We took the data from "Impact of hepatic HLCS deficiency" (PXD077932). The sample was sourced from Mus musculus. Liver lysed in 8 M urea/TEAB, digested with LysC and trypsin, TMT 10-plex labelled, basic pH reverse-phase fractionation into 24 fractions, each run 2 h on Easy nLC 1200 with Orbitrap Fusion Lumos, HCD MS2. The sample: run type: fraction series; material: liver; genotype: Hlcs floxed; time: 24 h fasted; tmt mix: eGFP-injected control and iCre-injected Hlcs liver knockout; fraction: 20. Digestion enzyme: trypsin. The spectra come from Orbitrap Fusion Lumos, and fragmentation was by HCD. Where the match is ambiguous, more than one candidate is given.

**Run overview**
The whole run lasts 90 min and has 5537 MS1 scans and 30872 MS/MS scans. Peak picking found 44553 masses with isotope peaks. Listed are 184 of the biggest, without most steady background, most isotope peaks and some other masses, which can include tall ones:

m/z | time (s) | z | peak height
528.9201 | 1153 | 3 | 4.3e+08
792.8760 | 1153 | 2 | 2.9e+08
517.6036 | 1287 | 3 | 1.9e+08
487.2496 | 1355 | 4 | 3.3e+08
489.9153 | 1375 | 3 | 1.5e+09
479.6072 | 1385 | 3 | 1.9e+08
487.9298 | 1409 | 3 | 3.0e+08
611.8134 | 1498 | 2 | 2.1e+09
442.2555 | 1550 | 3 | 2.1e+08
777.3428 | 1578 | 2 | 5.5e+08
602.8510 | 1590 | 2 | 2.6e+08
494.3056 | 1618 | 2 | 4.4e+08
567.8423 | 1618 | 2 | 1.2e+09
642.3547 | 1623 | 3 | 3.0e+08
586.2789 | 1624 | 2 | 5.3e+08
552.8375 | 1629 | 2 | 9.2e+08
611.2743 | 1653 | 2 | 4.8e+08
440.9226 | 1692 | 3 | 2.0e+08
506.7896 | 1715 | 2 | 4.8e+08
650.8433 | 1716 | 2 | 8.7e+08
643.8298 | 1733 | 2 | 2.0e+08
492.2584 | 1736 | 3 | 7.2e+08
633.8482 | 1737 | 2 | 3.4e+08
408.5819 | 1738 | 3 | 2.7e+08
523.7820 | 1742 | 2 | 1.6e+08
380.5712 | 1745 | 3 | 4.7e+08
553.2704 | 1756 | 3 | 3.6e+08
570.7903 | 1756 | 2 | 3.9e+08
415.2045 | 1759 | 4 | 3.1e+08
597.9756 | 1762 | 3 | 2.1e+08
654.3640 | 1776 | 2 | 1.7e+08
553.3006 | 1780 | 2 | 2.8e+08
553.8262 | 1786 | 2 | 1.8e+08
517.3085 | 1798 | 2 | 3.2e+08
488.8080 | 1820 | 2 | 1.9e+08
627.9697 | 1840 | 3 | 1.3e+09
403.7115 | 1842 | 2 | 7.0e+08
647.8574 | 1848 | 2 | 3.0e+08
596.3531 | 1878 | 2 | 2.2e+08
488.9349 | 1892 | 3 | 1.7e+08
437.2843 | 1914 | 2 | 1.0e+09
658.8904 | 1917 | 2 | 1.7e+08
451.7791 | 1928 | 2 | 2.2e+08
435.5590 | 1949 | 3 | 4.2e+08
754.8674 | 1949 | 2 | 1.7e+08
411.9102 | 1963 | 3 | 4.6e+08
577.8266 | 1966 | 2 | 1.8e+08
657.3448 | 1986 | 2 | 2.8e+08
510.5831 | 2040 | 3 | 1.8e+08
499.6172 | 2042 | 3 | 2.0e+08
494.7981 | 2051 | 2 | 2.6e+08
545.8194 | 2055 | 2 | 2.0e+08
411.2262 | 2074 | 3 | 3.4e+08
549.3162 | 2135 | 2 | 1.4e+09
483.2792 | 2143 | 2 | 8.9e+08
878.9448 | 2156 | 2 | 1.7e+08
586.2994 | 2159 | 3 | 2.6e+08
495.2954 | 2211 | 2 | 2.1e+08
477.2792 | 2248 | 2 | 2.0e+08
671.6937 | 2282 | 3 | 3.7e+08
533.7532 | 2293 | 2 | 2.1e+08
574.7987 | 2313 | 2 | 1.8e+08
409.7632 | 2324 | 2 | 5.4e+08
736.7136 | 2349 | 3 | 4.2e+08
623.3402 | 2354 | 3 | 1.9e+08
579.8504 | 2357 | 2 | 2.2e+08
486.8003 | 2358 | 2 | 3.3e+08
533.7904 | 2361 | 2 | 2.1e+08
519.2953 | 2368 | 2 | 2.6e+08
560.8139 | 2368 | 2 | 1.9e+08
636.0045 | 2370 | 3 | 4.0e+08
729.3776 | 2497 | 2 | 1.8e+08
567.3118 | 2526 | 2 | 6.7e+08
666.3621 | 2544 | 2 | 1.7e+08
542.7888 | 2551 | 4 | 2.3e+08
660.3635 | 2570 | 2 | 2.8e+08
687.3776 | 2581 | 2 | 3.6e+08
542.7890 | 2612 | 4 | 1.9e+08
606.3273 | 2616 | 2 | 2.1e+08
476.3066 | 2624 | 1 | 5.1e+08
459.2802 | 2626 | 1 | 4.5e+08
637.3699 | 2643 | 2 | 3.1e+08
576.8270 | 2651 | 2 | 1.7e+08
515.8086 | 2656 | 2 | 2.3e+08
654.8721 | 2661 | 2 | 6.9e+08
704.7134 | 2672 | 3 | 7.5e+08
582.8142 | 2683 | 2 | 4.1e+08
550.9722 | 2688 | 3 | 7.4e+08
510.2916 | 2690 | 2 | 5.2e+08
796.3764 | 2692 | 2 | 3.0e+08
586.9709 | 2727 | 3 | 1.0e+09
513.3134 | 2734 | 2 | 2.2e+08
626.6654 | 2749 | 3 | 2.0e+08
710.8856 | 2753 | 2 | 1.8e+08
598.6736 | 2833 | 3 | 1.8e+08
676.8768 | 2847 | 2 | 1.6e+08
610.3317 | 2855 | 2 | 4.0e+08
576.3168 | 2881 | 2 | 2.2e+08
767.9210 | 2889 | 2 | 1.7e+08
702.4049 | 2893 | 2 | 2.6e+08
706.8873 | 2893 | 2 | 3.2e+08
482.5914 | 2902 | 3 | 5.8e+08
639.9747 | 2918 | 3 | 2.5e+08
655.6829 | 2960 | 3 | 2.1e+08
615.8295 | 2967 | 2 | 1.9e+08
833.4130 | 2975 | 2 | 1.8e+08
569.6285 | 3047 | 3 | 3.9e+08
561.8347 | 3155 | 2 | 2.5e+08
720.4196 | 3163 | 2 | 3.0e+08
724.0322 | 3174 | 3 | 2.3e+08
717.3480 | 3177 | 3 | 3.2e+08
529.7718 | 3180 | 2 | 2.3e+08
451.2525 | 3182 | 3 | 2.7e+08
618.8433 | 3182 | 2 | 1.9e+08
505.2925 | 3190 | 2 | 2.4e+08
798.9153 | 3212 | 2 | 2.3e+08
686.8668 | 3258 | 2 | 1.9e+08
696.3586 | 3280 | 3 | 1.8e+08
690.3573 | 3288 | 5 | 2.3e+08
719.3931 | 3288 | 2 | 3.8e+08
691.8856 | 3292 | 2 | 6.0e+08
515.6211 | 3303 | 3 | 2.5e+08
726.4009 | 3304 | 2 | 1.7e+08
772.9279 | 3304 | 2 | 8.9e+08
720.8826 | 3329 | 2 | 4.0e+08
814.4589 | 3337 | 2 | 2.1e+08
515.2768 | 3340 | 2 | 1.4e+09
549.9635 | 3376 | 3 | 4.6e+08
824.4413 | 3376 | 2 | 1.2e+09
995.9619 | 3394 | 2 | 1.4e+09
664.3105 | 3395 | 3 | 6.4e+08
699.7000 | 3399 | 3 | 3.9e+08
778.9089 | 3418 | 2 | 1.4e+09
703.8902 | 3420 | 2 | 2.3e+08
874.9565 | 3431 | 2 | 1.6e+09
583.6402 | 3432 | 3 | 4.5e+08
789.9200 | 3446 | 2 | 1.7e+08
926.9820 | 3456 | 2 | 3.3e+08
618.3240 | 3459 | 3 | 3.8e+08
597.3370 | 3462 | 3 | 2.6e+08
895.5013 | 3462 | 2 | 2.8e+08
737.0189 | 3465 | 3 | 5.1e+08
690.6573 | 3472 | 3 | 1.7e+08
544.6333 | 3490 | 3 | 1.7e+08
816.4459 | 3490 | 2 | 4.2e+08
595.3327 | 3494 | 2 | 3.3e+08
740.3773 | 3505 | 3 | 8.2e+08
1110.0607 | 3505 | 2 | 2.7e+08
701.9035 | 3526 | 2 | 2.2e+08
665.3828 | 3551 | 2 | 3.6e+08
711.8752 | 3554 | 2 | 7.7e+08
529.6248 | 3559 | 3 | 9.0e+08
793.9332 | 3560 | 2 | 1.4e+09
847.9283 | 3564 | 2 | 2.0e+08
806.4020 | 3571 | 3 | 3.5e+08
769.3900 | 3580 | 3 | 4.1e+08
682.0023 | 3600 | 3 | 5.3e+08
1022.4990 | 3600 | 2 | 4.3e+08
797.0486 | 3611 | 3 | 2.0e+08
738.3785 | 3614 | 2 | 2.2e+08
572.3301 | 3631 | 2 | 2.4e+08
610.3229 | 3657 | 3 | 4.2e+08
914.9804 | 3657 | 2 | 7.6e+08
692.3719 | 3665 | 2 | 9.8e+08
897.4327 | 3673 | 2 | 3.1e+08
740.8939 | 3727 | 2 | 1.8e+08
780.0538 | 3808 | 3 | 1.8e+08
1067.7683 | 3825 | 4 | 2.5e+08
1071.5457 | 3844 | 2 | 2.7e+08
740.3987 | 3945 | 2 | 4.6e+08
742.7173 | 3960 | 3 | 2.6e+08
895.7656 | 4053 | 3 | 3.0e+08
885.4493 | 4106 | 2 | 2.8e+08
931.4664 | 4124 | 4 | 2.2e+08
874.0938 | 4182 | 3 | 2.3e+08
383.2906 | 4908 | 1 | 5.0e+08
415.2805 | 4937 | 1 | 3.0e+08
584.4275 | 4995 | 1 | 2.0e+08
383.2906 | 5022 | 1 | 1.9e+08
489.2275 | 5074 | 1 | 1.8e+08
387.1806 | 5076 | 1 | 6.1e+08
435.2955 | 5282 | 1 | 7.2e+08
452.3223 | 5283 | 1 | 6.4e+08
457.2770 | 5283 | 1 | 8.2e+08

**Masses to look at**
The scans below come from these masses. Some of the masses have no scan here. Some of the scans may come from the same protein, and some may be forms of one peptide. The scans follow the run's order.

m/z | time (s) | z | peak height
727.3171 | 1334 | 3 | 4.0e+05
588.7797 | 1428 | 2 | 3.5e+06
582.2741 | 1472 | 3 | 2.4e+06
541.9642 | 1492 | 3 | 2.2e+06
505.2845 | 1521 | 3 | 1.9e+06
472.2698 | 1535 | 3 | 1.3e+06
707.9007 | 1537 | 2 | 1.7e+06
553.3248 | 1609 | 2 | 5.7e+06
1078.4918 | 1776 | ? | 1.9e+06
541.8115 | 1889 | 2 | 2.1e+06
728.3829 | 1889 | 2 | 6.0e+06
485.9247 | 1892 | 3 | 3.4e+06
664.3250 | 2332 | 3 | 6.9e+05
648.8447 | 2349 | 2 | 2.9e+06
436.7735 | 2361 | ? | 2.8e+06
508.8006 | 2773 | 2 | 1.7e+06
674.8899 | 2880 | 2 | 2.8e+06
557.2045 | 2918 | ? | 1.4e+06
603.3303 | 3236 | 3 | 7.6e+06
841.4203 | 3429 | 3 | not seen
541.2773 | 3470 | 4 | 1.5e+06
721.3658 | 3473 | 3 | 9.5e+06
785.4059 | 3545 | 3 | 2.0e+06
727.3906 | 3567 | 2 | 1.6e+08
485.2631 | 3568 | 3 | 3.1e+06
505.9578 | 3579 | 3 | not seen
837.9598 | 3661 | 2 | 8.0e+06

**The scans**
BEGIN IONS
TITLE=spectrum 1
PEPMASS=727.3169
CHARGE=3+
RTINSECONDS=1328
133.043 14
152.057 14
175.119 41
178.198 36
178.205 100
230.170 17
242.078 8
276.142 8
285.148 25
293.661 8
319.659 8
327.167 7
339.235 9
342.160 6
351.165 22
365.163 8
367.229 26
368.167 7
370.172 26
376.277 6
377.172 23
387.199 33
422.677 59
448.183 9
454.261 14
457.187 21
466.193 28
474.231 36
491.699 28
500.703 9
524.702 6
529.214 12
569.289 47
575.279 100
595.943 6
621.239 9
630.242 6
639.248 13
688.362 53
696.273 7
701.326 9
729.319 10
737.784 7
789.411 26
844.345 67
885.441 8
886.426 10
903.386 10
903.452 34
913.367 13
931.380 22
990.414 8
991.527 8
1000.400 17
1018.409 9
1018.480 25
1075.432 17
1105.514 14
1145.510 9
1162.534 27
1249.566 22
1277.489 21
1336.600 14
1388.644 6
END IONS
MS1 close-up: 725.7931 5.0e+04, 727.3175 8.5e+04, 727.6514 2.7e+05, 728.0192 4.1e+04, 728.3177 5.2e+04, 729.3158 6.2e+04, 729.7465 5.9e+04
Annotated peaks: y1 +R 175.12 | y3 +PD 387.20 | y4 +S 474.23 | y5 +T 575.28 | y6 +L 688.36 | y7 +T 789.41 | y8 +N 903.45 | y9 +D 1018.48 | y10 +S 1105.51 | y11 +G 1162.53 | y12 +S 1249.57 | y13 +S 1336.60 | b1 +[TMT6plex]-H 367.23 | b2 +S 454.26 | b3 +D 569.29 | b3^2+ 285.15 | b4 +C[Carbamidomethyl] 729.32 | b4^2+ 365.16 | b5 +D 844.35 | b5^2+ 422.68 | b6 +S 931.38 | b6^2+ 466.19 | b7 +S 1018.41 | b8 +G 1075.43 | b10 +SD 1277.49 | b10^2+ 639.25 | b11^2+ +N 696.27 | y3-NH3 370.17 | y8-H2O 885.44 | y8-NH3 886.43 | y11-NH3 1145.51 | b3-H2O^2+ 276.14 | b6-H2O 913.37 | b6-H2O^2+ 457.19 | b7-H2O 1000.40 | b7-H2O^2+ 500.70 | b8-H2O^2+ 529.21 | b10-H2O^2+ 630.24 | b12-H2O^2+ 737.78 | a1 339.24 | a4 701.33 | a6 903.39 | a7 990.41 | imm. C(cam) 133.04 | whole tag 230.17
What it could be:
* [TMT6plex]-HSDC[Carbamidomethyl]DSSGSDNTLTSPDR: secure
From: Serine/threonine-protein kinase VRK3 (Vrk3, Q8K3G5)

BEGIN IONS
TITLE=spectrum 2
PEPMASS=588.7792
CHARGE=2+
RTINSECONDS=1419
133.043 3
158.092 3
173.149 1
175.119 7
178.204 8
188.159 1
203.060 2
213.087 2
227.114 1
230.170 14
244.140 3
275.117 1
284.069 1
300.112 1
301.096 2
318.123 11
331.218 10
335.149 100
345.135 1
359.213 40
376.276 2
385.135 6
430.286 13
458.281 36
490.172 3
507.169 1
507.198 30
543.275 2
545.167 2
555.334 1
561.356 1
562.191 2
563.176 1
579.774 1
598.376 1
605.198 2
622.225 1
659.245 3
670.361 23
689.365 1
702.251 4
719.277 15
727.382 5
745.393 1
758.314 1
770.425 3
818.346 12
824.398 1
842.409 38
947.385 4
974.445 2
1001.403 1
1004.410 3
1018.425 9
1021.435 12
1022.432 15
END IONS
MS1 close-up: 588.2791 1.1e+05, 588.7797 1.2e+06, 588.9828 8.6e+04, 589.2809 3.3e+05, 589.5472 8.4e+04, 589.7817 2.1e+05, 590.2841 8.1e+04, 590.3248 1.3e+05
Annotated peaks: y1 +R 175.12 | y2 +C[Carbamidomethyl] 335.15 | y4 +GD 507.20 | y5 +D 622.23 | y6 +P 719.28 | y7 +V 818.35 | b1 +[TMT6plex]-E 359.21 | b2 +V 458.28 | b3 +P 555.33 | b4 +D 670.36 | b5 +G 727.38 | b6 +D 842.41 | y1-NH3 158.09 | y2-NH3 318.12 | y4-NH3 490.17 | y5-NH3 605.20 | y6-NH3 702.25 | b6-H2O 824.40 | a1 331.22 | a2 430.29 | precursor-H2O^2+ 579.77 | internal PD 213.09 | internal PDGD 385.14 | internal PDGDC[Carbamidomethyl] 545.17 | imm. C(cam) 133.04 | whole tag 230.17
What it could be:
* [TMT6plex]-EVPDGDC[Carbamidomethyl]R: secure
From: Fascin (Fscn1, Q61553)

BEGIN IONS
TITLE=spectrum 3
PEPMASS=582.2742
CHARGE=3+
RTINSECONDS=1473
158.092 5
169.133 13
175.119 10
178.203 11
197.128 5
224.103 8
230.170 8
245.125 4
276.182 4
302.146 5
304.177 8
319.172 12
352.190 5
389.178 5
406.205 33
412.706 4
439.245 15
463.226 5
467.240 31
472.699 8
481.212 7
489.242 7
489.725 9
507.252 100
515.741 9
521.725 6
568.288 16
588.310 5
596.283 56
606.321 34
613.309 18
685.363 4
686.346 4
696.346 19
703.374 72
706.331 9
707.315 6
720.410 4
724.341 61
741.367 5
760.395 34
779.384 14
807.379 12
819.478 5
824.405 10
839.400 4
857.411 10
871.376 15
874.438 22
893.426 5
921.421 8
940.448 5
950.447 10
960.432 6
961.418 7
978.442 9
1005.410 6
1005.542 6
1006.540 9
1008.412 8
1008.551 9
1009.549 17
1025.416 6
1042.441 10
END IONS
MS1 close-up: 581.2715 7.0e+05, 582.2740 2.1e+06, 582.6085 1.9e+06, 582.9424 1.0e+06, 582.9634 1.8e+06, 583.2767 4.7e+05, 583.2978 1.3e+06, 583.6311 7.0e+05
Annotated peaks: y1 +R 175.12 | y3 +GS 319.17 | y4 +S 406.21 | y5 +T 507.25 | y6 +V 606.32 | y7 +P 703.37 | y7^2+ 352.19 | y8 +G 760.40 | y9 +N 874.44 | b2 +RF 304.18 | b3 +Y 467.24 | b4 +E 596.28 | b5 +Q 724.34 | b6 +M[Oxidation] 871.38 | b8 +NG 1042.44 | b8^2+ 521.73 | y1-NH3 158.09 | y2-NH3 245.13 | y3-NH3 302.15 | y4-NH3 389.18 | y5-H2O 489.24 | y6-H2O 588.31 | y7-H2O 685.36 | y7-NH3 686.35 | y9-NH3 857.41 | b5-H2O 706.33 | b5-NH3 707.32 | b6-CH4SO 807.38 | b7-CH4SO 921.42 | b8-CH4SO 978.44 | b8-NH3 1025.42 | a2 276.18 | a3 439.25 | a4 568.29 | a5 696.35 | internal PV-CO 169.13 | internal PV 197.13
What it could be:
* RFYEQM[Oxidation]NGPVTSGSR: secure
From: Elongation factor 1-delta (Eef1d, P57776)

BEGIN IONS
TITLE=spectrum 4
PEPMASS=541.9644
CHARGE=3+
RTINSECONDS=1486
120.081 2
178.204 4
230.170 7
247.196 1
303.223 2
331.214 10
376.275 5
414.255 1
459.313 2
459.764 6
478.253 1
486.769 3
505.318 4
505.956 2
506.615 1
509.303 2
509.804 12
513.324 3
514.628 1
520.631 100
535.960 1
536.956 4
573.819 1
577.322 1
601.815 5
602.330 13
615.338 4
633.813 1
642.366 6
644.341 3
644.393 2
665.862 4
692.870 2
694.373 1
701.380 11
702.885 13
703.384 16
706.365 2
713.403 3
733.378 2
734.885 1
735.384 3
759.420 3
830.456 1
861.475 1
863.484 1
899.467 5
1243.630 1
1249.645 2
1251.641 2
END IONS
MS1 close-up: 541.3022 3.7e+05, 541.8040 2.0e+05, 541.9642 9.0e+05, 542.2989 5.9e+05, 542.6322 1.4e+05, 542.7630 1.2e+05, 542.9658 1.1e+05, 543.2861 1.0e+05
Annotated peaks: y1 +K[TMT6plex] 376.28 | y2 +E 505.32 | y6^2+ 459.76 | y8^2+ +VE 573.82 | b2 +[TMT6plex]-TM[Oxidation] 478.25 | b3 +V 577.32 | b4 +E 706.37 | y3-NH3 644.39 | y4-NH3 759.42 | y5-NH3 830.46 | b2-CH4SO 414.26 | b3-CH4SO 513.32 | b4-CH4SO 642.37 | b5-CH4SO 713.40 | b7-CH4SO 899.47 | a1 303.22 | precursor-CH4SO^3+ 520.63 | precursor-H2O^3+ 535.96 | whole tag 230.17
What it could be:
* [TMT6plex]-TM[Oxidation]VEAADREK[TMT6plex]: probable
From: CAP-Gly domain-containing linker protein 1 (Clip1, Q922J3)

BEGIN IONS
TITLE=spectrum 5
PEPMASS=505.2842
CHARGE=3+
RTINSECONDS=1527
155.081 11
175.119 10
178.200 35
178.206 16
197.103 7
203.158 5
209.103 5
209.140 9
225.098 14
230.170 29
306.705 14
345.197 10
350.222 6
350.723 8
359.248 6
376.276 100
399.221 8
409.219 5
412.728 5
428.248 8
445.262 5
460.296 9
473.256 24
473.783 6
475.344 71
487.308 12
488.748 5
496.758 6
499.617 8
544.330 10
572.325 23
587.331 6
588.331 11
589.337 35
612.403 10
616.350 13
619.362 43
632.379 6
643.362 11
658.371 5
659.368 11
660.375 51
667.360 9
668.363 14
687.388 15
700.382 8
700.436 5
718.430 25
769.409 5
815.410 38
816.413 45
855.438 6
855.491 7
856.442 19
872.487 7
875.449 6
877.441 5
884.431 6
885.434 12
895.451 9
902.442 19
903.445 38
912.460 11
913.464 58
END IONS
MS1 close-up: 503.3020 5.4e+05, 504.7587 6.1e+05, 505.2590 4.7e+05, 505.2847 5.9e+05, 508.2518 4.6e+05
Annotated peaks: y1 +K[TMT6plex] 376.28 | y2 +V 475.34 | y3 +H 612.40 | y3^2+ 306.71 | y4^2+ +S 350.22 | b1 +[TMT6plex]-D 345.20 | b2 +Q 473.26 | b3 +V 572.33 | b4 +A 643.36 | b5 +G 700.38 | b6 +D 815.41 | b7 +S 902.44 | y1-NH3 359.25 | y5-NH3^2+ 399.22 | b7-H2O 884.43 | a2 445.26 | a3 544.33 | whole tag 230.17
What it could be:
* [TMT6plex]-DQVAGDSHVK[TMT6plex]: secure
From: Rho GTPase-activating protein 18 (Arhgap18, Q8K0Q5)

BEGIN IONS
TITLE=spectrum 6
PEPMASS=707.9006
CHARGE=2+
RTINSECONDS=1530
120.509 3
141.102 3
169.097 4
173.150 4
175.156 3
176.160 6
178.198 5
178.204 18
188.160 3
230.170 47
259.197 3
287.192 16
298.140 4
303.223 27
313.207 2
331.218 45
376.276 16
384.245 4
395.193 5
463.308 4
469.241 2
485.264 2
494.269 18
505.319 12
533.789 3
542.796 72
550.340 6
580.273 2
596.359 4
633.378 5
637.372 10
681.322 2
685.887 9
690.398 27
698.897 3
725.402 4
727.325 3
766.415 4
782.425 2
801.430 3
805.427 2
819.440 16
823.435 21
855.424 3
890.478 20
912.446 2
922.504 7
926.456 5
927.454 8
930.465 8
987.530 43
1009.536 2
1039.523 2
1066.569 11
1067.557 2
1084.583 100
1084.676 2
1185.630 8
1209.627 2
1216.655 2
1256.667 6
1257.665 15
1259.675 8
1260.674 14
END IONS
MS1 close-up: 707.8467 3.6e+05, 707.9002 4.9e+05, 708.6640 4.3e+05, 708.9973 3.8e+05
Annotated peaks: y1 +K[TMT6plex] 376.28 | y2 +E 505.32 | y3 +Q 633.38 | y4 +G 690.40 | y5 +E 819.44 | y6 +A 890.48 | y7 +P 987.53 | y7^2+ 494.27 | y8 +P 1084.58 | y8^2+ 542.80 | b1 +[TMT6plex]-T 331.22 | b4 +PPA 596.36 | b5 +E 725.40 | b6 +G 782.43 | b8 +QE 1039.52 | y5-H2O 801.43 | y7-H2O^2+ 485.26 | y8-H2O 1066.57 | y8-NH3 1067.56 | y8-H2O^2+ 533.79 | a1 303.22 | precursor-H2O^2+ 698.90 | internal PA-CO 141.10 | internal PA 169.10 | internal PAE 298.14 | internal PPAE 395.19 | internal PPAEGQ 580.27 | whole tag 230.17
What it could be:
* [TMT6plex]-TPPAEGQEK[TMT6plex]: secure
From: Translin-associated protein X (Tsnax, Q9QZE7)

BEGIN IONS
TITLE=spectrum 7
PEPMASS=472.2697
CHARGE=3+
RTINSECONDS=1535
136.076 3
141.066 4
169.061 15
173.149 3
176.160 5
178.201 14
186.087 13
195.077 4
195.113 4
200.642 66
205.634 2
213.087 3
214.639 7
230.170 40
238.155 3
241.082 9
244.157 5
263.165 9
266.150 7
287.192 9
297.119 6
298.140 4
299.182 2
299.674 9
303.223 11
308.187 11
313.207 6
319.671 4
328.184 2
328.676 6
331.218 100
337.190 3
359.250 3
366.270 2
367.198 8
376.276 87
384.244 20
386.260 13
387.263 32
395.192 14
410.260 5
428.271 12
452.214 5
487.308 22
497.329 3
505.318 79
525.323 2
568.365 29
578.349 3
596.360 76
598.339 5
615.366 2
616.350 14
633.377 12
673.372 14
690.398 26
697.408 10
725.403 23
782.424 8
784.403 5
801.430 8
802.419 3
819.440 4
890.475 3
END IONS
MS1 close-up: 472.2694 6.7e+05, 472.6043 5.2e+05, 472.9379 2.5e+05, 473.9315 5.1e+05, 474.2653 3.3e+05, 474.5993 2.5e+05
The same neutral mass as scan 6, in a different charge state and at about the same time. Shared peaks include scan 6's b5, b6, y1, y2, y3, y4, y5 and y6.
Annotated peaks: y1 +K[TMT6plex] 376.28 | y2 +E 505.32 | y3 +Q 633.38 | y4 +G 690.40 | y5 +E 819.44 | y6 +A 890.48 | b1 +[TMT6plex]-T 331.22 | b2 +P 428.27 | b3 +P 525.32 | b4 +A 596.36 | b5 +E 725.40 | b6 +G 782.42 | y1-NH3 359.25 | y2-H2O 487.31 | y2-H2O^2+ 244.16 | y3-H2O 615.37 | y3-NH3 616.35 | y3-H2O^2+ 308.19 | y4-NH3 673.37 | y4-NH3^2+ 337.19 | y5-H2O 801.43 | y5-NH3 802.42 | b2-H2O 410.26 | b4-H2O 578.35 | a1 303.22 | a3 497.33 | a4 568.37 | a5 697.41 | internal GQ 186.09 | internal PP 195.11 | internal PPA 266.15 | internal PAE 298.14 | internal PPAE 395.19 | internal PPAEG 452.21 | whole tag 230.17
What it could be:
* [TMT6plex]-TPPAEGQEK[TMT6plex]: secure
From: Translin-associated protein X (Tsnax, Q9QZE7)

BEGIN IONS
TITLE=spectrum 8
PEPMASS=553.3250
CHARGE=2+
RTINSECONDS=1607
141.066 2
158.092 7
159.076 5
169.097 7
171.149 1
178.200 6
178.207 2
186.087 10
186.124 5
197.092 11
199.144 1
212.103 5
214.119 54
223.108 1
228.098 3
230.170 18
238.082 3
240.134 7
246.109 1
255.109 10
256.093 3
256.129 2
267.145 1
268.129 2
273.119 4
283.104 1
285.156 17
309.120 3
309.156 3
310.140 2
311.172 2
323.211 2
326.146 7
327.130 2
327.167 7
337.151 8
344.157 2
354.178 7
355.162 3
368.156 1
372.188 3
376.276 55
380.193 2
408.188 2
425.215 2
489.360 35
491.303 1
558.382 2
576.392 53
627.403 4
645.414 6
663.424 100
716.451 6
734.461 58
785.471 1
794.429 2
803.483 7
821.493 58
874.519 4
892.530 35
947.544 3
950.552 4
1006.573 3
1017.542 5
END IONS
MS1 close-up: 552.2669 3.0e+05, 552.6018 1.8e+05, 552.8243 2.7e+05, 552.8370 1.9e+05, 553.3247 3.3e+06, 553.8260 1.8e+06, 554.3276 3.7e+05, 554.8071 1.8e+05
Annotated peaks: y1 +K[TMT6plex] 376.28 | y2 +L 489.36 | y3 +S 576.39 | y4 +S 663.42 | y5 +A 734.46 | y6 +S 821.49 | y7 +A 892.53 | y8 +N 1006.57 | b2 +VN 214.12 | b3 +A 285.16 | b4 +S 372.19 | y3-H2O 558.38 | y4-H2O 645.41 | y4-H2O^2+ 323.21 | y5-H2O 716.45 | y6-H2O 803.48 | y7-H2O 874.52 | b2-NH3 197.09 | b3-H2O 267.15 | b3-NH3 268.13 | b4-H2O 354.18 | b4-NH3 355.16 | b5-H2O 425.22 | a2 186.12 | internal AS-H2O 141.07 | internal NA-CO 158.09 | internal AS 159.08 | internal NA 186.09 | internal SAS-H2O 228.10 | internal SAS 246.11 | internal NAS-H2O 255.11 | internal NAS 273.12 | internal NASA 344.16 | whole tag 230.17
What it could be:
* VNASASSLK[TMT6plex]: secure
From: Fascin (Fscn1, Q61553)

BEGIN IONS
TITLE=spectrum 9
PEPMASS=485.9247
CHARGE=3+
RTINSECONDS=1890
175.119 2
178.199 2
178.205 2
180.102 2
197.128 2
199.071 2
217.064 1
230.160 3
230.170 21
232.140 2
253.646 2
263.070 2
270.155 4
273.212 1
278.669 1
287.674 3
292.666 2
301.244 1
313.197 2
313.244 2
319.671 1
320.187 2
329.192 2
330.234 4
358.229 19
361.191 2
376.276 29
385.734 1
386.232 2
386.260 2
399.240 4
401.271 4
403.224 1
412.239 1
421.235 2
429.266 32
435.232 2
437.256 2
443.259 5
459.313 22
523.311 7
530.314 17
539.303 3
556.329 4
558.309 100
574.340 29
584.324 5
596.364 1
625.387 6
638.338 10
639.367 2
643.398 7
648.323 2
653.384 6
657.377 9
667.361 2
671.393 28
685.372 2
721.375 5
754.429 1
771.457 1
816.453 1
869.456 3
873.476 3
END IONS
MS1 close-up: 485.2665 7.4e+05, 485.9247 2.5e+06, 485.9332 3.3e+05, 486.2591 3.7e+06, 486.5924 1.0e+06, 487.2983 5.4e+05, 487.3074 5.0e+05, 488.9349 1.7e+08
Annotated peaks: y1 +K[TMT6plex] 376.28 | y2 +M[Oxidation] 523.31 | y3 +D 638.34 | y3^2+ 319.67 | b1 +[TMT6plex]-Q 358.23 | b2 +A 429.27 | b3 +E 558.31 | b4 +I 671.39 | y2-CH4SO 459.31 | y2-NH3^2+ 253.65 | y3-CH4SO 574.34 | y3-CH4SO^2+ 287.67 | y4-CH4SO 721.38 | b2-NH3 412.24 | b4-H2O 653.38 | b5-CH4SO 754.43 | b6-CH4SO 869.46 | a1 330.23 | a2 401.27 | a3 530.31 | a4 643.40 | internal M[Oxidation]D 263.07 | whole tag 230.17
What it could be:
* [TMT6plex]-QAEIM[Oxidation]DM[Oxidation]K[TMT6plex]: secure
From: Charged multivesicular body protein 2a (Chmp2a, Q9DB34)

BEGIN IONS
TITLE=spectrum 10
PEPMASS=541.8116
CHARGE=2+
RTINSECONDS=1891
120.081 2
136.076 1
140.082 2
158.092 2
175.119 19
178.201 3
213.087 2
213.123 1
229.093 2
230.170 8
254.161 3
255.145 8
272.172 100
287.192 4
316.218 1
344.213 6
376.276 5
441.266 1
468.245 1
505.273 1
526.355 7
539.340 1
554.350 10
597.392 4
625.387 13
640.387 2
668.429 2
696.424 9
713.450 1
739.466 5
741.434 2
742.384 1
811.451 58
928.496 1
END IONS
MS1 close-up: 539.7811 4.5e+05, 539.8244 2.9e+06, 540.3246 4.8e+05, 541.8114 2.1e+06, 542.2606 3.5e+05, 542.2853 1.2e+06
Annotated peaks: y1 +R 175.12 | y2 +P 272.17 | b1 +[TMT6plex]-G 287.19 | b2 +G 344.21 | b3 +P 441.27 | b4 +L 554.35 | b5 +A 625.39 | b6 +A 696.42 | b7 +D 811.45 | y1-NH3 158.09 | y2-H2O 254.16 | y2-NH3 255.15 | a2 316.22 | a4 526.36 | a5 597.39 | a6 668.43 | internal DP 213.09 | internal PLAAD 468.25 | whole tag 230.17
What it could be:
* [TMT6plex]-GGPLAADPR: secure
From: Cleavage stimulation factor subunit 2 tau variant (Cstf2t, Q8C7E9)

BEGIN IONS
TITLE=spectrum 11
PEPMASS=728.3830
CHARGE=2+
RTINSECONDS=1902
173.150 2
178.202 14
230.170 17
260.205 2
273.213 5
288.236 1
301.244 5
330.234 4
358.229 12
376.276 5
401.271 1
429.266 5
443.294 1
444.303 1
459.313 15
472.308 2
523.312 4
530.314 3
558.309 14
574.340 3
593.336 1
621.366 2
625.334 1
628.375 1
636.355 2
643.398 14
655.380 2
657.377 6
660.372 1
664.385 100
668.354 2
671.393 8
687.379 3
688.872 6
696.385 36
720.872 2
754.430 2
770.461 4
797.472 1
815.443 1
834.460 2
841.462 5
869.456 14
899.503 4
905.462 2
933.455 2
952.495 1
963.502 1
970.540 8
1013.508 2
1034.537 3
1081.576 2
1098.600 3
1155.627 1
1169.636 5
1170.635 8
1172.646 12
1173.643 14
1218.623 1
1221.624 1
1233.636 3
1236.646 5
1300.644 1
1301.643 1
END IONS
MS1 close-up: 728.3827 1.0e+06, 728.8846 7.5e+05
Same neutral mass as scan 9, in a different charge state and at about the same time. Recurring here: scan 9's b1, b2, b3, b4, y1 and y2.
Annotated peaks: y1 +K[TMT6plex] 376.28 | y2 +M[Oxidation] 523.31 | b1 +[TMT6plex]-Q 358.23 | b2 +A 429.27 | b3 +E 558.31 | b4 +I 671.39 | b6 +M[Oxidation]D 933.46 | y2-CH4SO 459.31 | y3-CH4SO 574.34 | y5-CH4SO 834.46 | y6-CH4SO 963.50 | y7-CH4SO 1034.54 | b5-CH4SO 754.43 | b6-CH4SO 869.46 | a1 330.23 | a2 401.27 | a3 530.31 | a4 643.40 | a6 905.46 | precursor-CH4SO^2+ 696.39 | whole tag 230.17
What it could be:
* [TMT6plex]-QAEIM[Oxidation]DM[Oxidation]K[TMT6plex]: probable
From: Charged multivesicular body protein 2a (Chmp2a, Q9DB34)

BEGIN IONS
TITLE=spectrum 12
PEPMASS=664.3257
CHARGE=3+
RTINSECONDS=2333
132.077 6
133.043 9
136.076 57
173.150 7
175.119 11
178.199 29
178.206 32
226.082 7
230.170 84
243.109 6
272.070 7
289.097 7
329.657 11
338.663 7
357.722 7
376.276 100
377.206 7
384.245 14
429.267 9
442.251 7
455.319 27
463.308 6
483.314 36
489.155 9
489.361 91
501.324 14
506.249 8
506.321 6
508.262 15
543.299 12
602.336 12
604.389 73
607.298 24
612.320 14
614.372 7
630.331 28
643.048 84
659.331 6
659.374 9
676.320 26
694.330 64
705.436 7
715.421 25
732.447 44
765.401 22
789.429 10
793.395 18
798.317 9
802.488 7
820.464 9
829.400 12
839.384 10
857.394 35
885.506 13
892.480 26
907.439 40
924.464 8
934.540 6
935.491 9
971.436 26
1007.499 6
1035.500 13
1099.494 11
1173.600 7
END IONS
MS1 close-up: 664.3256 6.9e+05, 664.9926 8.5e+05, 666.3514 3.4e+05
Annotated peaks: y1 +K[TMT6plex] 376.28 | y2 +L 489.36 | y3 +D 604.39 | y4 +Q 732.45 | y5 +C[Carbamidomethyl] 892.48 | b1 +[TMT6plex]-M[Oxidation] 377.21 | b2 +E 506.25 | b3 +T 607.30 | b4 +S 694.33 | b5 +Y 857.39 | b6 +N 971.44 | b7 +Q 1099.49 | y4-NH3 715.42 | y4-H2O^2+ 357.72 | b2-CH4SO 442.25 | b3-CH4SO 543.30 | b4-CH4SO 630.33 | b4-H2O 676.32 | b5-CH4SO 793.40 | b5-H2O 839.38 | b6-CH4SO 907.44 | b7-CH4SO 1035.50 | a5 829.40 | internal NQ 243.11 | internal QC[Carbamidomethyl] 289.10 | imm. C(cam) 133.04 | imm. Y 136.08 | whole tag 230.17
What it could be:
* [TMT6plex]-M[Oxidation]ETSYNQC[Carbamidomethyl]QDLK[TMT6plex]: secure
From: CAP-Gly domain-containing linker protein 1 (Clip1, Q922J3)

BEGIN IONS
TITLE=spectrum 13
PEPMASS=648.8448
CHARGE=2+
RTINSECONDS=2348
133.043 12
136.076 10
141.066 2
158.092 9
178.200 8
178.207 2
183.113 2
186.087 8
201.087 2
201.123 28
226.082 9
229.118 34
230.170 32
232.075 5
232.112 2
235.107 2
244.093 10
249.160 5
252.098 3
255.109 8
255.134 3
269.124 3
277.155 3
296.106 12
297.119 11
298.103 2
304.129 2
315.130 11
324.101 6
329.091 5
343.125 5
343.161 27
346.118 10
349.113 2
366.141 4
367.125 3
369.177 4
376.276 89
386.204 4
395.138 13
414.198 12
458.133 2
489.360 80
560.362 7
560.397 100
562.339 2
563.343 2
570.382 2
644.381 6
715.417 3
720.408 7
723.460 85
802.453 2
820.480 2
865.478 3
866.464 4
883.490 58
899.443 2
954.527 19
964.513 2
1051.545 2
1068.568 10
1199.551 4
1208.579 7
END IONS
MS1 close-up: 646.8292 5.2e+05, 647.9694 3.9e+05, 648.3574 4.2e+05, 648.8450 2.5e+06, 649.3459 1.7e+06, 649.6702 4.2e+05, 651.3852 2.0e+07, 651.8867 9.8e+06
Annotated peaks: y1 +K[TMT6plex] 376.28 | y2 +L 489.36 | y3 +A 560.40 | y4 +Y 723.46 | y5 +C[Carbamidomethyl] 883.49 | y6 +A 954.53 | y7 +N 1068.57 | b2 +VE 229.12 | b3 +N 343.16 | b4 +A 414.20 | y5-NH3 866.46 | y7-NH3 1051.55 | a2 201.12 | a4 386.20 | internal NA-CO 158.09 | internal NA 186.09 | internal EN-H2O 226.08 | internal AC[Carbamidomethyl] 232.08 | internal YA 235.11 | internal EN 244.09 | internal C[Carbamidomethyl]Y-CO 296.11 | internal ENA-H2O 297.12 | internal ENA 315.13 | internal C[Carbamidomethyl]Y 324.10 | internal NAC[Carbamidomethyl] 346.12 | internal AC[Carbamidomethyl]Y 395.14 | imm. C(cam) 133.04 | imm. Y 136.08 | whole tag 230.17
What it could be:
* VENAC[Carbamidomethyl]YALK[TMT6plex]: secure
From: Translin-associated protein X (Tsnax, Q9QZE7)

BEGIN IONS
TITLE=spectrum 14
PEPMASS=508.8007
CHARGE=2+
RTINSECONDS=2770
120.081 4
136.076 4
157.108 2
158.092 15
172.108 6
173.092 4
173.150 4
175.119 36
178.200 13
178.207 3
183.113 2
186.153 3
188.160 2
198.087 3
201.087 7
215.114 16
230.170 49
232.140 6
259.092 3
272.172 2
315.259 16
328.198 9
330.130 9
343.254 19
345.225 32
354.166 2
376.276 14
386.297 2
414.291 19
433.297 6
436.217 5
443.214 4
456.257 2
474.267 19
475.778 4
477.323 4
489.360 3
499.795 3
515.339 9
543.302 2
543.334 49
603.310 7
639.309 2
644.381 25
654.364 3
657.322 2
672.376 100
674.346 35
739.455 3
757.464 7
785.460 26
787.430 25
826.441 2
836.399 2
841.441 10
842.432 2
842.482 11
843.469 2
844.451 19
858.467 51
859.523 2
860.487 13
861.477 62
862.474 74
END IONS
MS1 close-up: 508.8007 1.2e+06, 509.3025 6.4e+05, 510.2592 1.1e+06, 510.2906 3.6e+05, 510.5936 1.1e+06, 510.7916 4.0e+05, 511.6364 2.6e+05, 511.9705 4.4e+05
Annotated peaks: y1 +R 175.12 | y2 +G 232.14 | y3 +L 345.23 | y4 +E 474.27 | y5 +E 603.31 | y6 +A 674.35 | b1 +[TMT6plex]-L 343.25 | b2 +A 414.29 | b3 +E 543.33 | b4 +E 672.38 | b5 +L 785.46 | b6 +G 842.48 | y1-H2O 157.11 | y1-NH3 158.09 | y2-NH3 215.11 | y3-NH3 328.20 | y4-H2O 456.26 | y6-NH3 657.32 | b4-H2O 654.36 | a1 315.26 | a2 386.30 | a3 515.34 | a4 644.38 | a5 757.46 | precursor-H2O^2+ 499.80 | internal AE-CO 173.09 | internal AE 201.09 | internal EE 259.09 | internal AEE 330.13 | internal AEEL 443.21 | whole tag 230.17
What it could be:
* [TMT6plex]-LAEELGR: secure
From: CAP-Gly domain-containing linker protein 1 (Clip1, Q922J3) (or a close relative)

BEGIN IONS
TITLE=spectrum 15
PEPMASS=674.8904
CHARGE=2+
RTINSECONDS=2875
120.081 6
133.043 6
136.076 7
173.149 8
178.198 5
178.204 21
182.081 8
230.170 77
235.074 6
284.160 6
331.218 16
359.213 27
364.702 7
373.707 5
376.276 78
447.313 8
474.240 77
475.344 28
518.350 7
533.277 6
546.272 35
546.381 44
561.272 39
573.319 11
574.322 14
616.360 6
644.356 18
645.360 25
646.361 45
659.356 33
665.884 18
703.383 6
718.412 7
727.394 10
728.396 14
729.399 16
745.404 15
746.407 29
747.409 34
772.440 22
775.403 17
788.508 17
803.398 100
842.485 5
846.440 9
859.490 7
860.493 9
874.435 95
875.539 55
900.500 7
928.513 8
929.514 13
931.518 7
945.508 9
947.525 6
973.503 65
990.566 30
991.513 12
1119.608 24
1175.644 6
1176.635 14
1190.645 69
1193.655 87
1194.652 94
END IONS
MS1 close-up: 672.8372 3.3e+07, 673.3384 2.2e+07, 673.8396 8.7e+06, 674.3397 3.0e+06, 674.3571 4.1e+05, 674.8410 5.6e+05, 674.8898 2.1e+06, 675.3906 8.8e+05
Annotated peaks: y1 +K[TMT6plex] 376.28 | y2 +V 475.34 | y3 +A 546.38 | y5 +LE 788.51 | y6 +S 875.54 | y7 +D 990.57 | b1 +[TMT6plex]-E 359.21 | b2 +D 474.24 | b3 +S 561.27 | b5 +LE 803.40 | b6 +A 874.44 | b7 +V 973.50 | a1 331.22 | a3 533.28 | a5 775.40 | a6 846.44 | a7 945.51 | precursor-H2O^2+ 665.88 | whole tag 230.17
What it could be:
* [TMT6plex]-EDSLEAVK[TMT6plex]: secure
From: CAP-Gly domain-containing linker protein 1 (Clip1, Q922J3)

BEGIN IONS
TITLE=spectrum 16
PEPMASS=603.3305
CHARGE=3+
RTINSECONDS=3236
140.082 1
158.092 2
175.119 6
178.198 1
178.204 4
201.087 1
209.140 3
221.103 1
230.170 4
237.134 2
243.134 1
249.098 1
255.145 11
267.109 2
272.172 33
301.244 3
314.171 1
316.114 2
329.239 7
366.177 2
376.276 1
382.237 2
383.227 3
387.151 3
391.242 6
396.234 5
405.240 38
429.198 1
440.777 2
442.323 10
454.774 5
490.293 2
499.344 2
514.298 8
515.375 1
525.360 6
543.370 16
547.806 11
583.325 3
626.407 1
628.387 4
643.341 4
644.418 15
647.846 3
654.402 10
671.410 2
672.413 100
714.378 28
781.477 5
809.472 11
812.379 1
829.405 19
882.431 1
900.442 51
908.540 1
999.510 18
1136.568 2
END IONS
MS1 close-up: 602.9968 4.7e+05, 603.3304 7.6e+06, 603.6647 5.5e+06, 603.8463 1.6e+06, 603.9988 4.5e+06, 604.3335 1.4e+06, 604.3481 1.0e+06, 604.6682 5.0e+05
Annotated peaks: y1 +R 175.12 | y2 +P 272.17 | y4 +LE 514.30 | y5 +E 643.34 | y6 +A 714.38 | y7 +D 829.41 | y8 +A 900.44 | y9 +V 999.51 | y10 +H 1136.57 | b1 +[TMT6plex]-V 329.24 | b2 +L 442.32 | b3 +T 543.37 | b4 +E 672.41 | b5 +H 809.47 | b5^2+ 405.24 | b6 +V 908.54 | b6^2+ 454.77 | b7^2+ +A 490.29 | b8^2+ +D 547.81 | b9^2+ +A 583.33 | b10^2+ +E 647.85 | y1-NH3 158.09 | y2-NH3 255.15 | y7-NH3 812.38 | y8-H2O 882.43 | b3-H2O 525.36 | b4-H2O 654.40 | b5-H2O^2+ 396.23 | a1 301.24 | a3 515.38 | a4 644.42 | a5 781.48 | internal AE 201.09 | internal HV-CO 209.14 | internal HV 237.13 | internal EL 243.13 | internal EH-H2O 249.10 | internal EH 267.11 | internal AEL 314.17 | internal DAE 316.11 | internal EHV 366.18 | internal ADAE 387.15 | internal DAEL 429.20 | whole tag 230.17
What it could be:
* [TMT6plex]-VLTEHVADAELEPR: secure
From: 5-hydroxymethyl-dUMP N-hydrolase (Dnph1, Q80VJ3)

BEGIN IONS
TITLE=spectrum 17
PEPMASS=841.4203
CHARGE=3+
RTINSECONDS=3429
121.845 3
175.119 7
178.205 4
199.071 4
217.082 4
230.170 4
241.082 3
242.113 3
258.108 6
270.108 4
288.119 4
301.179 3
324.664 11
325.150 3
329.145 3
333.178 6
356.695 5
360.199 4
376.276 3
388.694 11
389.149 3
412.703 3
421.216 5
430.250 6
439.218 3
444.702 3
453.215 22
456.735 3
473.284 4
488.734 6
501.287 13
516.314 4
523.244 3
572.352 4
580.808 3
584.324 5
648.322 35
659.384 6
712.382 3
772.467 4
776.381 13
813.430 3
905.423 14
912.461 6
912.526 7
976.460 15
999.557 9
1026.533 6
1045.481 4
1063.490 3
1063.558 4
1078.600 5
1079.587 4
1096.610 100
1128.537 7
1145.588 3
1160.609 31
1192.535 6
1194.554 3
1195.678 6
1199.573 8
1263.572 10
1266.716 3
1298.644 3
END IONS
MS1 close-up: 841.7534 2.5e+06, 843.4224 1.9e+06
Annotated peaks: y1 +R 175.12 | y3 +GQ 360.20 | y4 +L 473.28 | y5 +V 572.35 | y6 +S 659.38 | y7 +L 772.47 | y10 +SGM[Oxidation] 1063.56 | y11 +P 1160.61 | y11^2+ 580.81 | b2 +[TMT6plex]-AE 430.25 | b3 +A 501.29 | b4 +M[Oxidation] 648.32 | b5 +Q 776.38 | b6 +E 905.42 | b7 +A 976.46 | b8 +S 1063.49 | b9 +E 1192.54 | b10 +A 1263.57 | y9-CH4SO 912.53 | y10-CH4SO 999.56 | y11-CH4SO 1096.61 | y12-CH4SO 1195.68 | y13-CH4SO 1266.72 | b4-CH4SO 584.32 | b5-CH4SO 712.38 | b7-CH4SO 912.46 | b8-H2O 1045.48 | b9-CH4SO 1128.54 | b10-CH4SO 1199.57 | b11-CH4SO 1298.64 | internal PSG 242.11 | internal EAS-H2O 270.11 | internal EAS 288.12 | internal QEA 329.15 | internal PSGM[Oxidation] 389.15 | whole tag 230.17
What it could be:
* [TMT6plex]-AEAM[Oxidation]QEASEAVPSGM[Oxidation]LSVLGQR: secure
From: Malonyl-CoA-acyl carrier protein transacylase, mitochondrial (Mcat, Q8R3F5)

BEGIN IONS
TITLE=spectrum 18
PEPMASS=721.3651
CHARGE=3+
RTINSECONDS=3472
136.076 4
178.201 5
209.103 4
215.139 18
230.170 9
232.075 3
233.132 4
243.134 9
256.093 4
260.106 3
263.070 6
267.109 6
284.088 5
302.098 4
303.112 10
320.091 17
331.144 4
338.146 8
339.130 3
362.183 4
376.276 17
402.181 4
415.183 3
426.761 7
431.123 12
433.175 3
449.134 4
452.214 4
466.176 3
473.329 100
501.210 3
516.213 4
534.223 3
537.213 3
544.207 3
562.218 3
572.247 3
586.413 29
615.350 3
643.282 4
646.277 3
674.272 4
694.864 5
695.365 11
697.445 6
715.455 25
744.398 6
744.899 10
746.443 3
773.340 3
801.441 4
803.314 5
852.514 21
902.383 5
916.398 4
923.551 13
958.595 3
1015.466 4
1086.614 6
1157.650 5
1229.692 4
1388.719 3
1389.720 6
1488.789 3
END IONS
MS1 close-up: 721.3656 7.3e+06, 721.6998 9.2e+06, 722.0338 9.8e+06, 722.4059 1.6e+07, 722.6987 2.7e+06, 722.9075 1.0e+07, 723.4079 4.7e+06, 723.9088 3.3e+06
Annotated peaks: y1 +K[TMT6plex] 376.28 | y2 +P 473.33 | y3 +L 586.41 | y4 +E 715.46 | y5 +H 852.51 | y5^2+ 426.76 | y6 +A 923.55 | y7 +Y 1086.61 | y8 +A 1157.65 | y10 +C[Carbamidomethyl]A 1388.72 | y10^2+ 694.86 | y11^2+ +V 744.40 | b2 +IE 243.13 | b4 +GD 415.18 | b5 +M[Oxidation] 562.22 | y4-H2O 697.45 | b5-H2O 544.21 | b8-H2O 916.40 | a2 215.14 | a5 534.22 | internal AH 209.10 | internal C[Carbamidomethyl]A 232.08 | internal VC[Carbamidomethyl] 260.11 | internal DM[Oxidation] 263.07 | internal HE 267.11 | internal EGD-H2O 284.09 | internal EGD 302.10 | internal C[Carbamidomethyl]AA 303.11 | internal GDM[Oxidation] 320.09 | internal VC[Carbamidomethyl]A 331.14 | internal AHE 338.15 | internal VC[Carbamidomethyl]AA 402.18 | internal GDM[Oxidation]I 433.18 | internal EGDM[Oxidation] 449.13 | internal C[Carbamidomethyl]AAY 466.18 | internal YAHE 501.21 | imm. Y 136.08 | whole tag 230.17
What it could be:
* IEGDM[Oxidation]IVC[Carbamidomethyl]AAYAHELPK[TMT6plex]: secure
From: Large ribosomal subunit protein uL18 (Rpl5, P47962)

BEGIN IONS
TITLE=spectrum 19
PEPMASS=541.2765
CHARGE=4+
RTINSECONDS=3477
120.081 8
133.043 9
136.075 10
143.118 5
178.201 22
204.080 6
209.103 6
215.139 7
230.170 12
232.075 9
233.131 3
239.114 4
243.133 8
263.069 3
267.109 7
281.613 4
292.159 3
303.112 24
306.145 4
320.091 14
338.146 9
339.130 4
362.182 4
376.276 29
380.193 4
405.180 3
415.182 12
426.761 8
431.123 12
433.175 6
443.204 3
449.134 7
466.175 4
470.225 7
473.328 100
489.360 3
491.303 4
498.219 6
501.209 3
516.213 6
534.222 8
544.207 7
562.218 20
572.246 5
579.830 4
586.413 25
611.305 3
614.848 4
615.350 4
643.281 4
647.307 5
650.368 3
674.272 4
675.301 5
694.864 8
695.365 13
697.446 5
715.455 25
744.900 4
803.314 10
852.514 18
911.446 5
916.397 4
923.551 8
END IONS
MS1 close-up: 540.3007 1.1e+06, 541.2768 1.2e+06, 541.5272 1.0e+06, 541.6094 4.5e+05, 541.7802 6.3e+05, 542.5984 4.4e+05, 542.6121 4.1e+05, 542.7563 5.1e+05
The same neutral mass as scan 18, in a different charge state and at about the same time. Shared peaks include that scan's y1, y2, y3, y4, y5, y5^2+, y6 and y10^2+.
Annotated peaks: y1 +K[TMT6plex] 376.28 | y2 +P 473.33 | y3 +L 586.41 | y4 +E 715.46 | y5 +H 852.51 | y5^2+ 426.76 | y6 +A 923.55 | y9^2+ +AAY 614.85 | y10^2+ +C[Carbamidomethyl] 694.86 | b2 +IE 243.13 | b4 +GD 415.18 | b5 +M[Oxidation] 562.22 | b6 +I 675.30 | y4-H2O 697.45 | b5-CH4SO 498.22 | b5-H2O 544.21 | b6-CH4SO 611.31 | b8-H2O 916.40 | a2 215.14 | a5 534.22 | a6 647.31 | internal C[Carbamidomethyl]A-CO 204.08 | internal AH 209.10 | internal C[Carbamidomethyl]A 232.08 | internal HE-CO 239.11 | internal DM[Oxidation] 263.07 | internal HE 267.11 | internal C[Carbamidomethyl]AA 303.11 | internal AAY 306.15 | internal GDM[Oxidation] 320.09 | internal AHE 338.15 | internal HEL-H2O 362.18 | internal HEL 380.19 | internal GDM[Oxidation]I 433.18 | internal AYAH 443.20 | internal EGDM[Oxidation] 449.13 | internal C[Carbamidomethyl]AAY 466.18 | internal YAHE 501.21 | imm. C(cam) 133.04 | imm. Y 136.08 | whole tag 230.17 | y9^2+ isotope 615.35 | y10^2+ isotope 695.37
What it could be:
* IEGDM[Oxidation]IVC[Carbamidomethyl]AAYAHELPK[TMT6plex]: secure
From: Large ribosomal subunit protein uL18 (Rpl5, P47962)

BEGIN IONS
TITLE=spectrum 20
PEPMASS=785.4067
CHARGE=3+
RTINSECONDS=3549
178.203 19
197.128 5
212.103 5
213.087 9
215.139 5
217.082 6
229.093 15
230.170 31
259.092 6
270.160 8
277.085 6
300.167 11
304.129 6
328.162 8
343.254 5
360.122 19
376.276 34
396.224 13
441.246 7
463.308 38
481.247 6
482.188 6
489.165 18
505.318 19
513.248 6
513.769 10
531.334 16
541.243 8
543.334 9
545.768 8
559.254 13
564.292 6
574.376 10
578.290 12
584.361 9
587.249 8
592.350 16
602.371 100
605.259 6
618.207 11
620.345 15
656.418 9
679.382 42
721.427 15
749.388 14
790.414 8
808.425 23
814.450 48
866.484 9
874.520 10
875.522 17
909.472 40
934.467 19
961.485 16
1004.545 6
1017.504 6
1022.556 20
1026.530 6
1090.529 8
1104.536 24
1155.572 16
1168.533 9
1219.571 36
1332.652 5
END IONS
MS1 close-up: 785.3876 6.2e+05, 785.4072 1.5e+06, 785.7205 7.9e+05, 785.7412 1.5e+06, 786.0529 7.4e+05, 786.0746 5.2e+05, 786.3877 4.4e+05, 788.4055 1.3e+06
Annotated peaks: y1 +K[TMT6plex] 376.28 | y2 +S 463.31 | y3 +E 592.35 | y4 +S 679.38 | y5 +E 808.43 | y6 +T 909.47 | y7 +L 1022.56 | b1 +[TMT6plex]-I 343.25 | b3 +TS 531.33 | b4 +A 602.37 | b6 +PD 814.45 | b7 +M[Oxidation] 961.49 | b8 +E 1090.53 | b9 +E 1219.57 | b10 +I 1332.65 | y5-H2O 790.41 | y7-H2O 1004.55 | b4-H2O 584.36 | b8-CH4SO 1026.53 | b9-CH4SO 1155.57 | a4 574.38 | internal LT-H2O 197.13 | internal PD 213.09 | internal LT 215.14 | internal ES 217.08 | internal EE 259.09 | internal M[Oxidation]E 277.09 | internal PDM[Oxidation] 360.12 | internal PDM[Oxidation]E 489.17 | internal PDM[Oxidation]EE 618.21 | whole tag 230.17
What it could be:
* [TMT6plex]-ITSAPDM[Oxidation]EEILTESESK[TMT6plex]: secure
From: Translin-associated protein X (Tsnax, Q9QZE7)

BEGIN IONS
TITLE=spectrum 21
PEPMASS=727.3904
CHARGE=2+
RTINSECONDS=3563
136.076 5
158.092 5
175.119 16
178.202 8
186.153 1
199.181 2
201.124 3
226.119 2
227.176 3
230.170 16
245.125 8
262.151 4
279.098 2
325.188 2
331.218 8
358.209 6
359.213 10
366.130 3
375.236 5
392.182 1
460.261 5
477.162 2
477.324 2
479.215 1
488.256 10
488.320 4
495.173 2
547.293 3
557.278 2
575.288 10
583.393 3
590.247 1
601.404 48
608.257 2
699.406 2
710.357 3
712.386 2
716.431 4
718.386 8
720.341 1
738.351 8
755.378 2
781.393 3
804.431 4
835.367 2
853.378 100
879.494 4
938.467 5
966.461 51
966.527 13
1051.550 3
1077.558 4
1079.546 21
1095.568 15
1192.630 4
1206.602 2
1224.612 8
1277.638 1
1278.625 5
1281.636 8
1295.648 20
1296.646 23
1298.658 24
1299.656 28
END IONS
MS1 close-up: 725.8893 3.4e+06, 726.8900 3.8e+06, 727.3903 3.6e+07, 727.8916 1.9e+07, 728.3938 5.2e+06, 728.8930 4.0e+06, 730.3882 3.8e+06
Annotated peaks: y1 +R 175.12 | y2 +S 262.15 | y3 +L 375.24 | y4 +I 488.32 | y5 +L 601.40 | y6 +D 716.43 | y7 +Y 879.49 | y8 +S 966.53 | y9 +E 1095.57 | b1 +[TMT6plex]-E 359.21 | b2 +E 488.26 | b3 +S 575.29 | b4 +Y 738.35 | b5 +D 853.38 | b6 +L 966.46 | b7 +I 1079.55 | b8 +L 1192.63 | y1-NH3 158.09 | y2-NH3 245.13 | y3-NH3 358.21 | y5-H2O 583.39 | y6-NH3 699.41 | y9-H2O 1077.56 | b3-H2O 557.28 | b4-H2O 720.34 | b5-H2O 835.37 | a1 331.22 | a2 460.26 | a3 547.29 | a4 710.36 | a6 938.47 | a7 1051.55 | precursor-H2O^2+ 718.39 | internal LI-CO 199.18 | internal LS 201.12 | internal LI 227.18 | internal YD 279.10 | internal SYD 366.13 | internal YDL 392.18 | internal SYDL 479.22 | internal ESYD 495.17 | imm. Y 136.08 | whole tag 230.17
What it could be:
* [TMT6plex]-EESYDLILSR: secure
From: Glutathione S-transferase A4 (Gsta4, P24472)

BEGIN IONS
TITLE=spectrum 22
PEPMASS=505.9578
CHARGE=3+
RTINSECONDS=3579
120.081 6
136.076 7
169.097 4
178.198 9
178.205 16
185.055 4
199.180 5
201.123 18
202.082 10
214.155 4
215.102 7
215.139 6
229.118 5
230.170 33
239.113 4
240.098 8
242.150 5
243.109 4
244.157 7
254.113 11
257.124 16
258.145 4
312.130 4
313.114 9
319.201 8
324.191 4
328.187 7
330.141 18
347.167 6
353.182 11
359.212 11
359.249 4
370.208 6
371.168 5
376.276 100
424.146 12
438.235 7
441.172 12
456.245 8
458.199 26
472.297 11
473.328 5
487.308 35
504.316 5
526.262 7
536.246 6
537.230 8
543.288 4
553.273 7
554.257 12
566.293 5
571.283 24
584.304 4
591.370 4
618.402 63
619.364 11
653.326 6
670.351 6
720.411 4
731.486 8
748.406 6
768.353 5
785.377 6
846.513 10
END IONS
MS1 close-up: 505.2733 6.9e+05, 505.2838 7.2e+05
Annotated peaks: y1 +K[TMT6plex] 376.28 | y3 +IE 618.40 | y4 +I 731.49 | y5 +D 846.51 | b2 +SN 202.08 | b3 +Q 330.14 | b4 +Q 458.20 | b5 +L 571.28 | b6 +V 670.35 | b7 +D 785.38 | y1-NH3 359.25 | y2-H2O 487.31 | y2-H2O^2+ 244.16 | b2-NH3 185.06 | b3-H2O 312.13 | b3-NH3 313.11 | b4-NH3 441.17 | b5-H2O 553.27 | b5-NH3 554.26 | b6-NH3 653.33 | b7-NH3 768.35 | a5 543.29 | internal DI-CO 201.12 | internal QL-CO 214.16 | internal VD 215.10 | internal DI 229.12 | internal QL 242.15 | internal NQ 243.11 | internal QQ 257.12 | internal LVD 328.19 | internal QQL 370.21 | internal NQQ 371.17 | internal QLVD 456.25 | whole tag 230.17
What it could be:
* SNQQLVDIIEK[TMT6plex]: secure
From: Proteasome activator complex subunit 3 (Psme3, P61290)

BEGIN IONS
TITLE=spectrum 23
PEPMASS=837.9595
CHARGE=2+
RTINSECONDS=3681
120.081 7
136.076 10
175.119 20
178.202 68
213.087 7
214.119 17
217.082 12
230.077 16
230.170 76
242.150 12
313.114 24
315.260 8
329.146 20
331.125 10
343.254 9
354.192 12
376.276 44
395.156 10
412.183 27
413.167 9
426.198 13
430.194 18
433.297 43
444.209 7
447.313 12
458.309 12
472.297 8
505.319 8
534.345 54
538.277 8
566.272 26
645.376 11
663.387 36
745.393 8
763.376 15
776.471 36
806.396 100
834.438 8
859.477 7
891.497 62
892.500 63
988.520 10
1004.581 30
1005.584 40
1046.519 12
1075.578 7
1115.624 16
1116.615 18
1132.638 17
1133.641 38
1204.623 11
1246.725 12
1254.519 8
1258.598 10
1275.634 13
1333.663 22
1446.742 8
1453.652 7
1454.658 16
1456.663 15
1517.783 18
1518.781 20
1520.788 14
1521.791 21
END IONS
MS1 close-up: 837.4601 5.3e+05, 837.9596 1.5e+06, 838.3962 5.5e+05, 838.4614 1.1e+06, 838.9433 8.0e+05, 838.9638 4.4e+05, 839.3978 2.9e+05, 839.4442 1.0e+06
Annotated peaks: y1 +R 175.12 | y4 +GLL 458.31 | b1 +[TMT6plex]-I 343.25 | b2 +E 472.30 | b5 +EGS 745.39 | a1 315.26 | whole tag 230.17
What it could be:
* [TMT6plex]-IEEGSLETEGLLR: probable
From: Rho GTPase-activating protein 18 (Arhgap18, Q8K0Q5)

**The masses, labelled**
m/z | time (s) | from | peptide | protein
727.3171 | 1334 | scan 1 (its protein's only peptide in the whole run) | [TMT6plex]-HSDC[Carbamidomethyl]DSSGSDNTLTSPDR | Vrk3 (rests on one peptide)
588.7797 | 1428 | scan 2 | [TMT6plex]-EVPDGDC[Carbamidomethyl]R | Fscn1
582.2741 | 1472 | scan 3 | RFYEQM[Oxidation]NGPVTSGSR | Eef1d
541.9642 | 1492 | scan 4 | [TMT6plex]-TM[Oxidation]VEAADREK[TMT6plex] | Clip1
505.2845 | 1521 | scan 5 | [TMT6plex]-DQVAGDSHVK[TMT6plex] | Arhgap18
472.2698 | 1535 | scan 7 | [TMT6plex]-TPPAEGQEK[TMT6plex] | Tsnax
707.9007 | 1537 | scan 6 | [TMT6plex]-TPPAEGQEK[TMT6plex] | Tsnax
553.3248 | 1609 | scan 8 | VNASASSLK[TMT6plex] | Fscn1
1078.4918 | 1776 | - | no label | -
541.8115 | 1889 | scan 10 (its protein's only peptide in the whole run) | [TMT6plex]-GGPLAADPR | Cstf2t (rests on one peptide)
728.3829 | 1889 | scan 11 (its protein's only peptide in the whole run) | [TMT6plex]-QAEIM[Oxidation]DM[Oxidation]K[TMT6plex] | Chmp2a (rests on one peptide)
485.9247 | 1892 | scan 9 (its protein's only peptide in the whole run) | [TMT6plex]-QAEIM[Oxidation]DM[Oxidation]K[TMT6plex] | Chmp2a (rests on one peptide)
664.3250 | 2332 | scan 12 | [TMT6plex]-M[Oxidation]ETSYNQC[Carbamidomethyl]QDLK[TMT6plex] | Clip1
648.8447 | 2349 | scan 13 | VENAC[Carbamidomethyl]YALK[TMT6plex] | Tsnax
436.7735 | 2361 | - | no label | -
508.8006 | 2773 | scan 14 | [TMT6plex]-LAEELGR | Clip1 (or a close relative)
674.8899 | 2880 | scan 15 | [TMT6plex]-EDSLEAVK[TMT6plex] | Clip1
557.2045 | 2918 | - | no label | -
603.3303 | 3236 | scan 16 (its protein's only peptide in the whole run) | [TMT6plex]-VLTEHVADAELEPR | Dnph1 (rests on one peptide)
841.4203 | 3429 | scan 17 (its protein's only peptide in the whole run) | [TMT6plex]-AEAM[Oxidation]QEASEAVPSGM[Oxidation]LSVLGQR | Mcat (rests on one peptide)
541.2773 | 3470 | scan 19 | IEGDM[Oxidation]IVC[Carbamidomethyl]AAYAHELPK[TMT6plex] | Rpl5
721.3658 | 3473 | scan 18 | IEGDM[Oxidation]IVC[Carbamidomethyl]AAYAHELPK[TMT6plex] | Rpl5
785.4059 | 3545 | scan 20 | [TMT6plex]-ITSAPDM[Oxidation]EEILTESESK[TMT6plex] | Tsnax
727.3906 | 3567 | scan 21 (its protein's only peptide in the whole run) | [TMT6plex]-EESYDLILSR | Gsta4 (rests on one peptide)
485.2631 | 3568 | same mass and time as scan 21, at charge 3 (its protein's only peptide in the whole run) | [TMT6plex]-EESYDLILSR | Gsta4 (rests on one peptide)
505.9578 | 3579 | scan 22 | SNQQLVDIIEK[TMT6plex] | Psme3
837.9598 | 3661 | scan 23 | [TMT6plex]-IEEGSLETEGLLR | Arhgap18

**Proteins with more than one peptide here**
- Scans 2 and 8: 2 peptides of Fascin (Fscn1, Q61553). These scans cover residues 33-41 and 83-90 of its 493 residues.
- Scans 4, 12, 14 and 15: 4 peptides of CAP-Gly domain-containing linker protein 1 (Clip1, Q922J3). These scans cover residues 414-423, 660-667, 968-979 and 1135-1141 of its 1391 residues. 1 of the peptides could also come from a close relative.
- Scans 5 and 23: 2 peptides of Rho GTPase-activating protein 18 (Arhgap18, Q8K0Q5). These scans cover residues 21-30 and 353-365 of its 663 residues.
- Scans 6, 7, 13 and 20: 3 peptides of Translin-associated protein X (Tsnax, Q9QZE7). These scans cover residues 77-93, 165-173 and 253-261 of its 290 residues.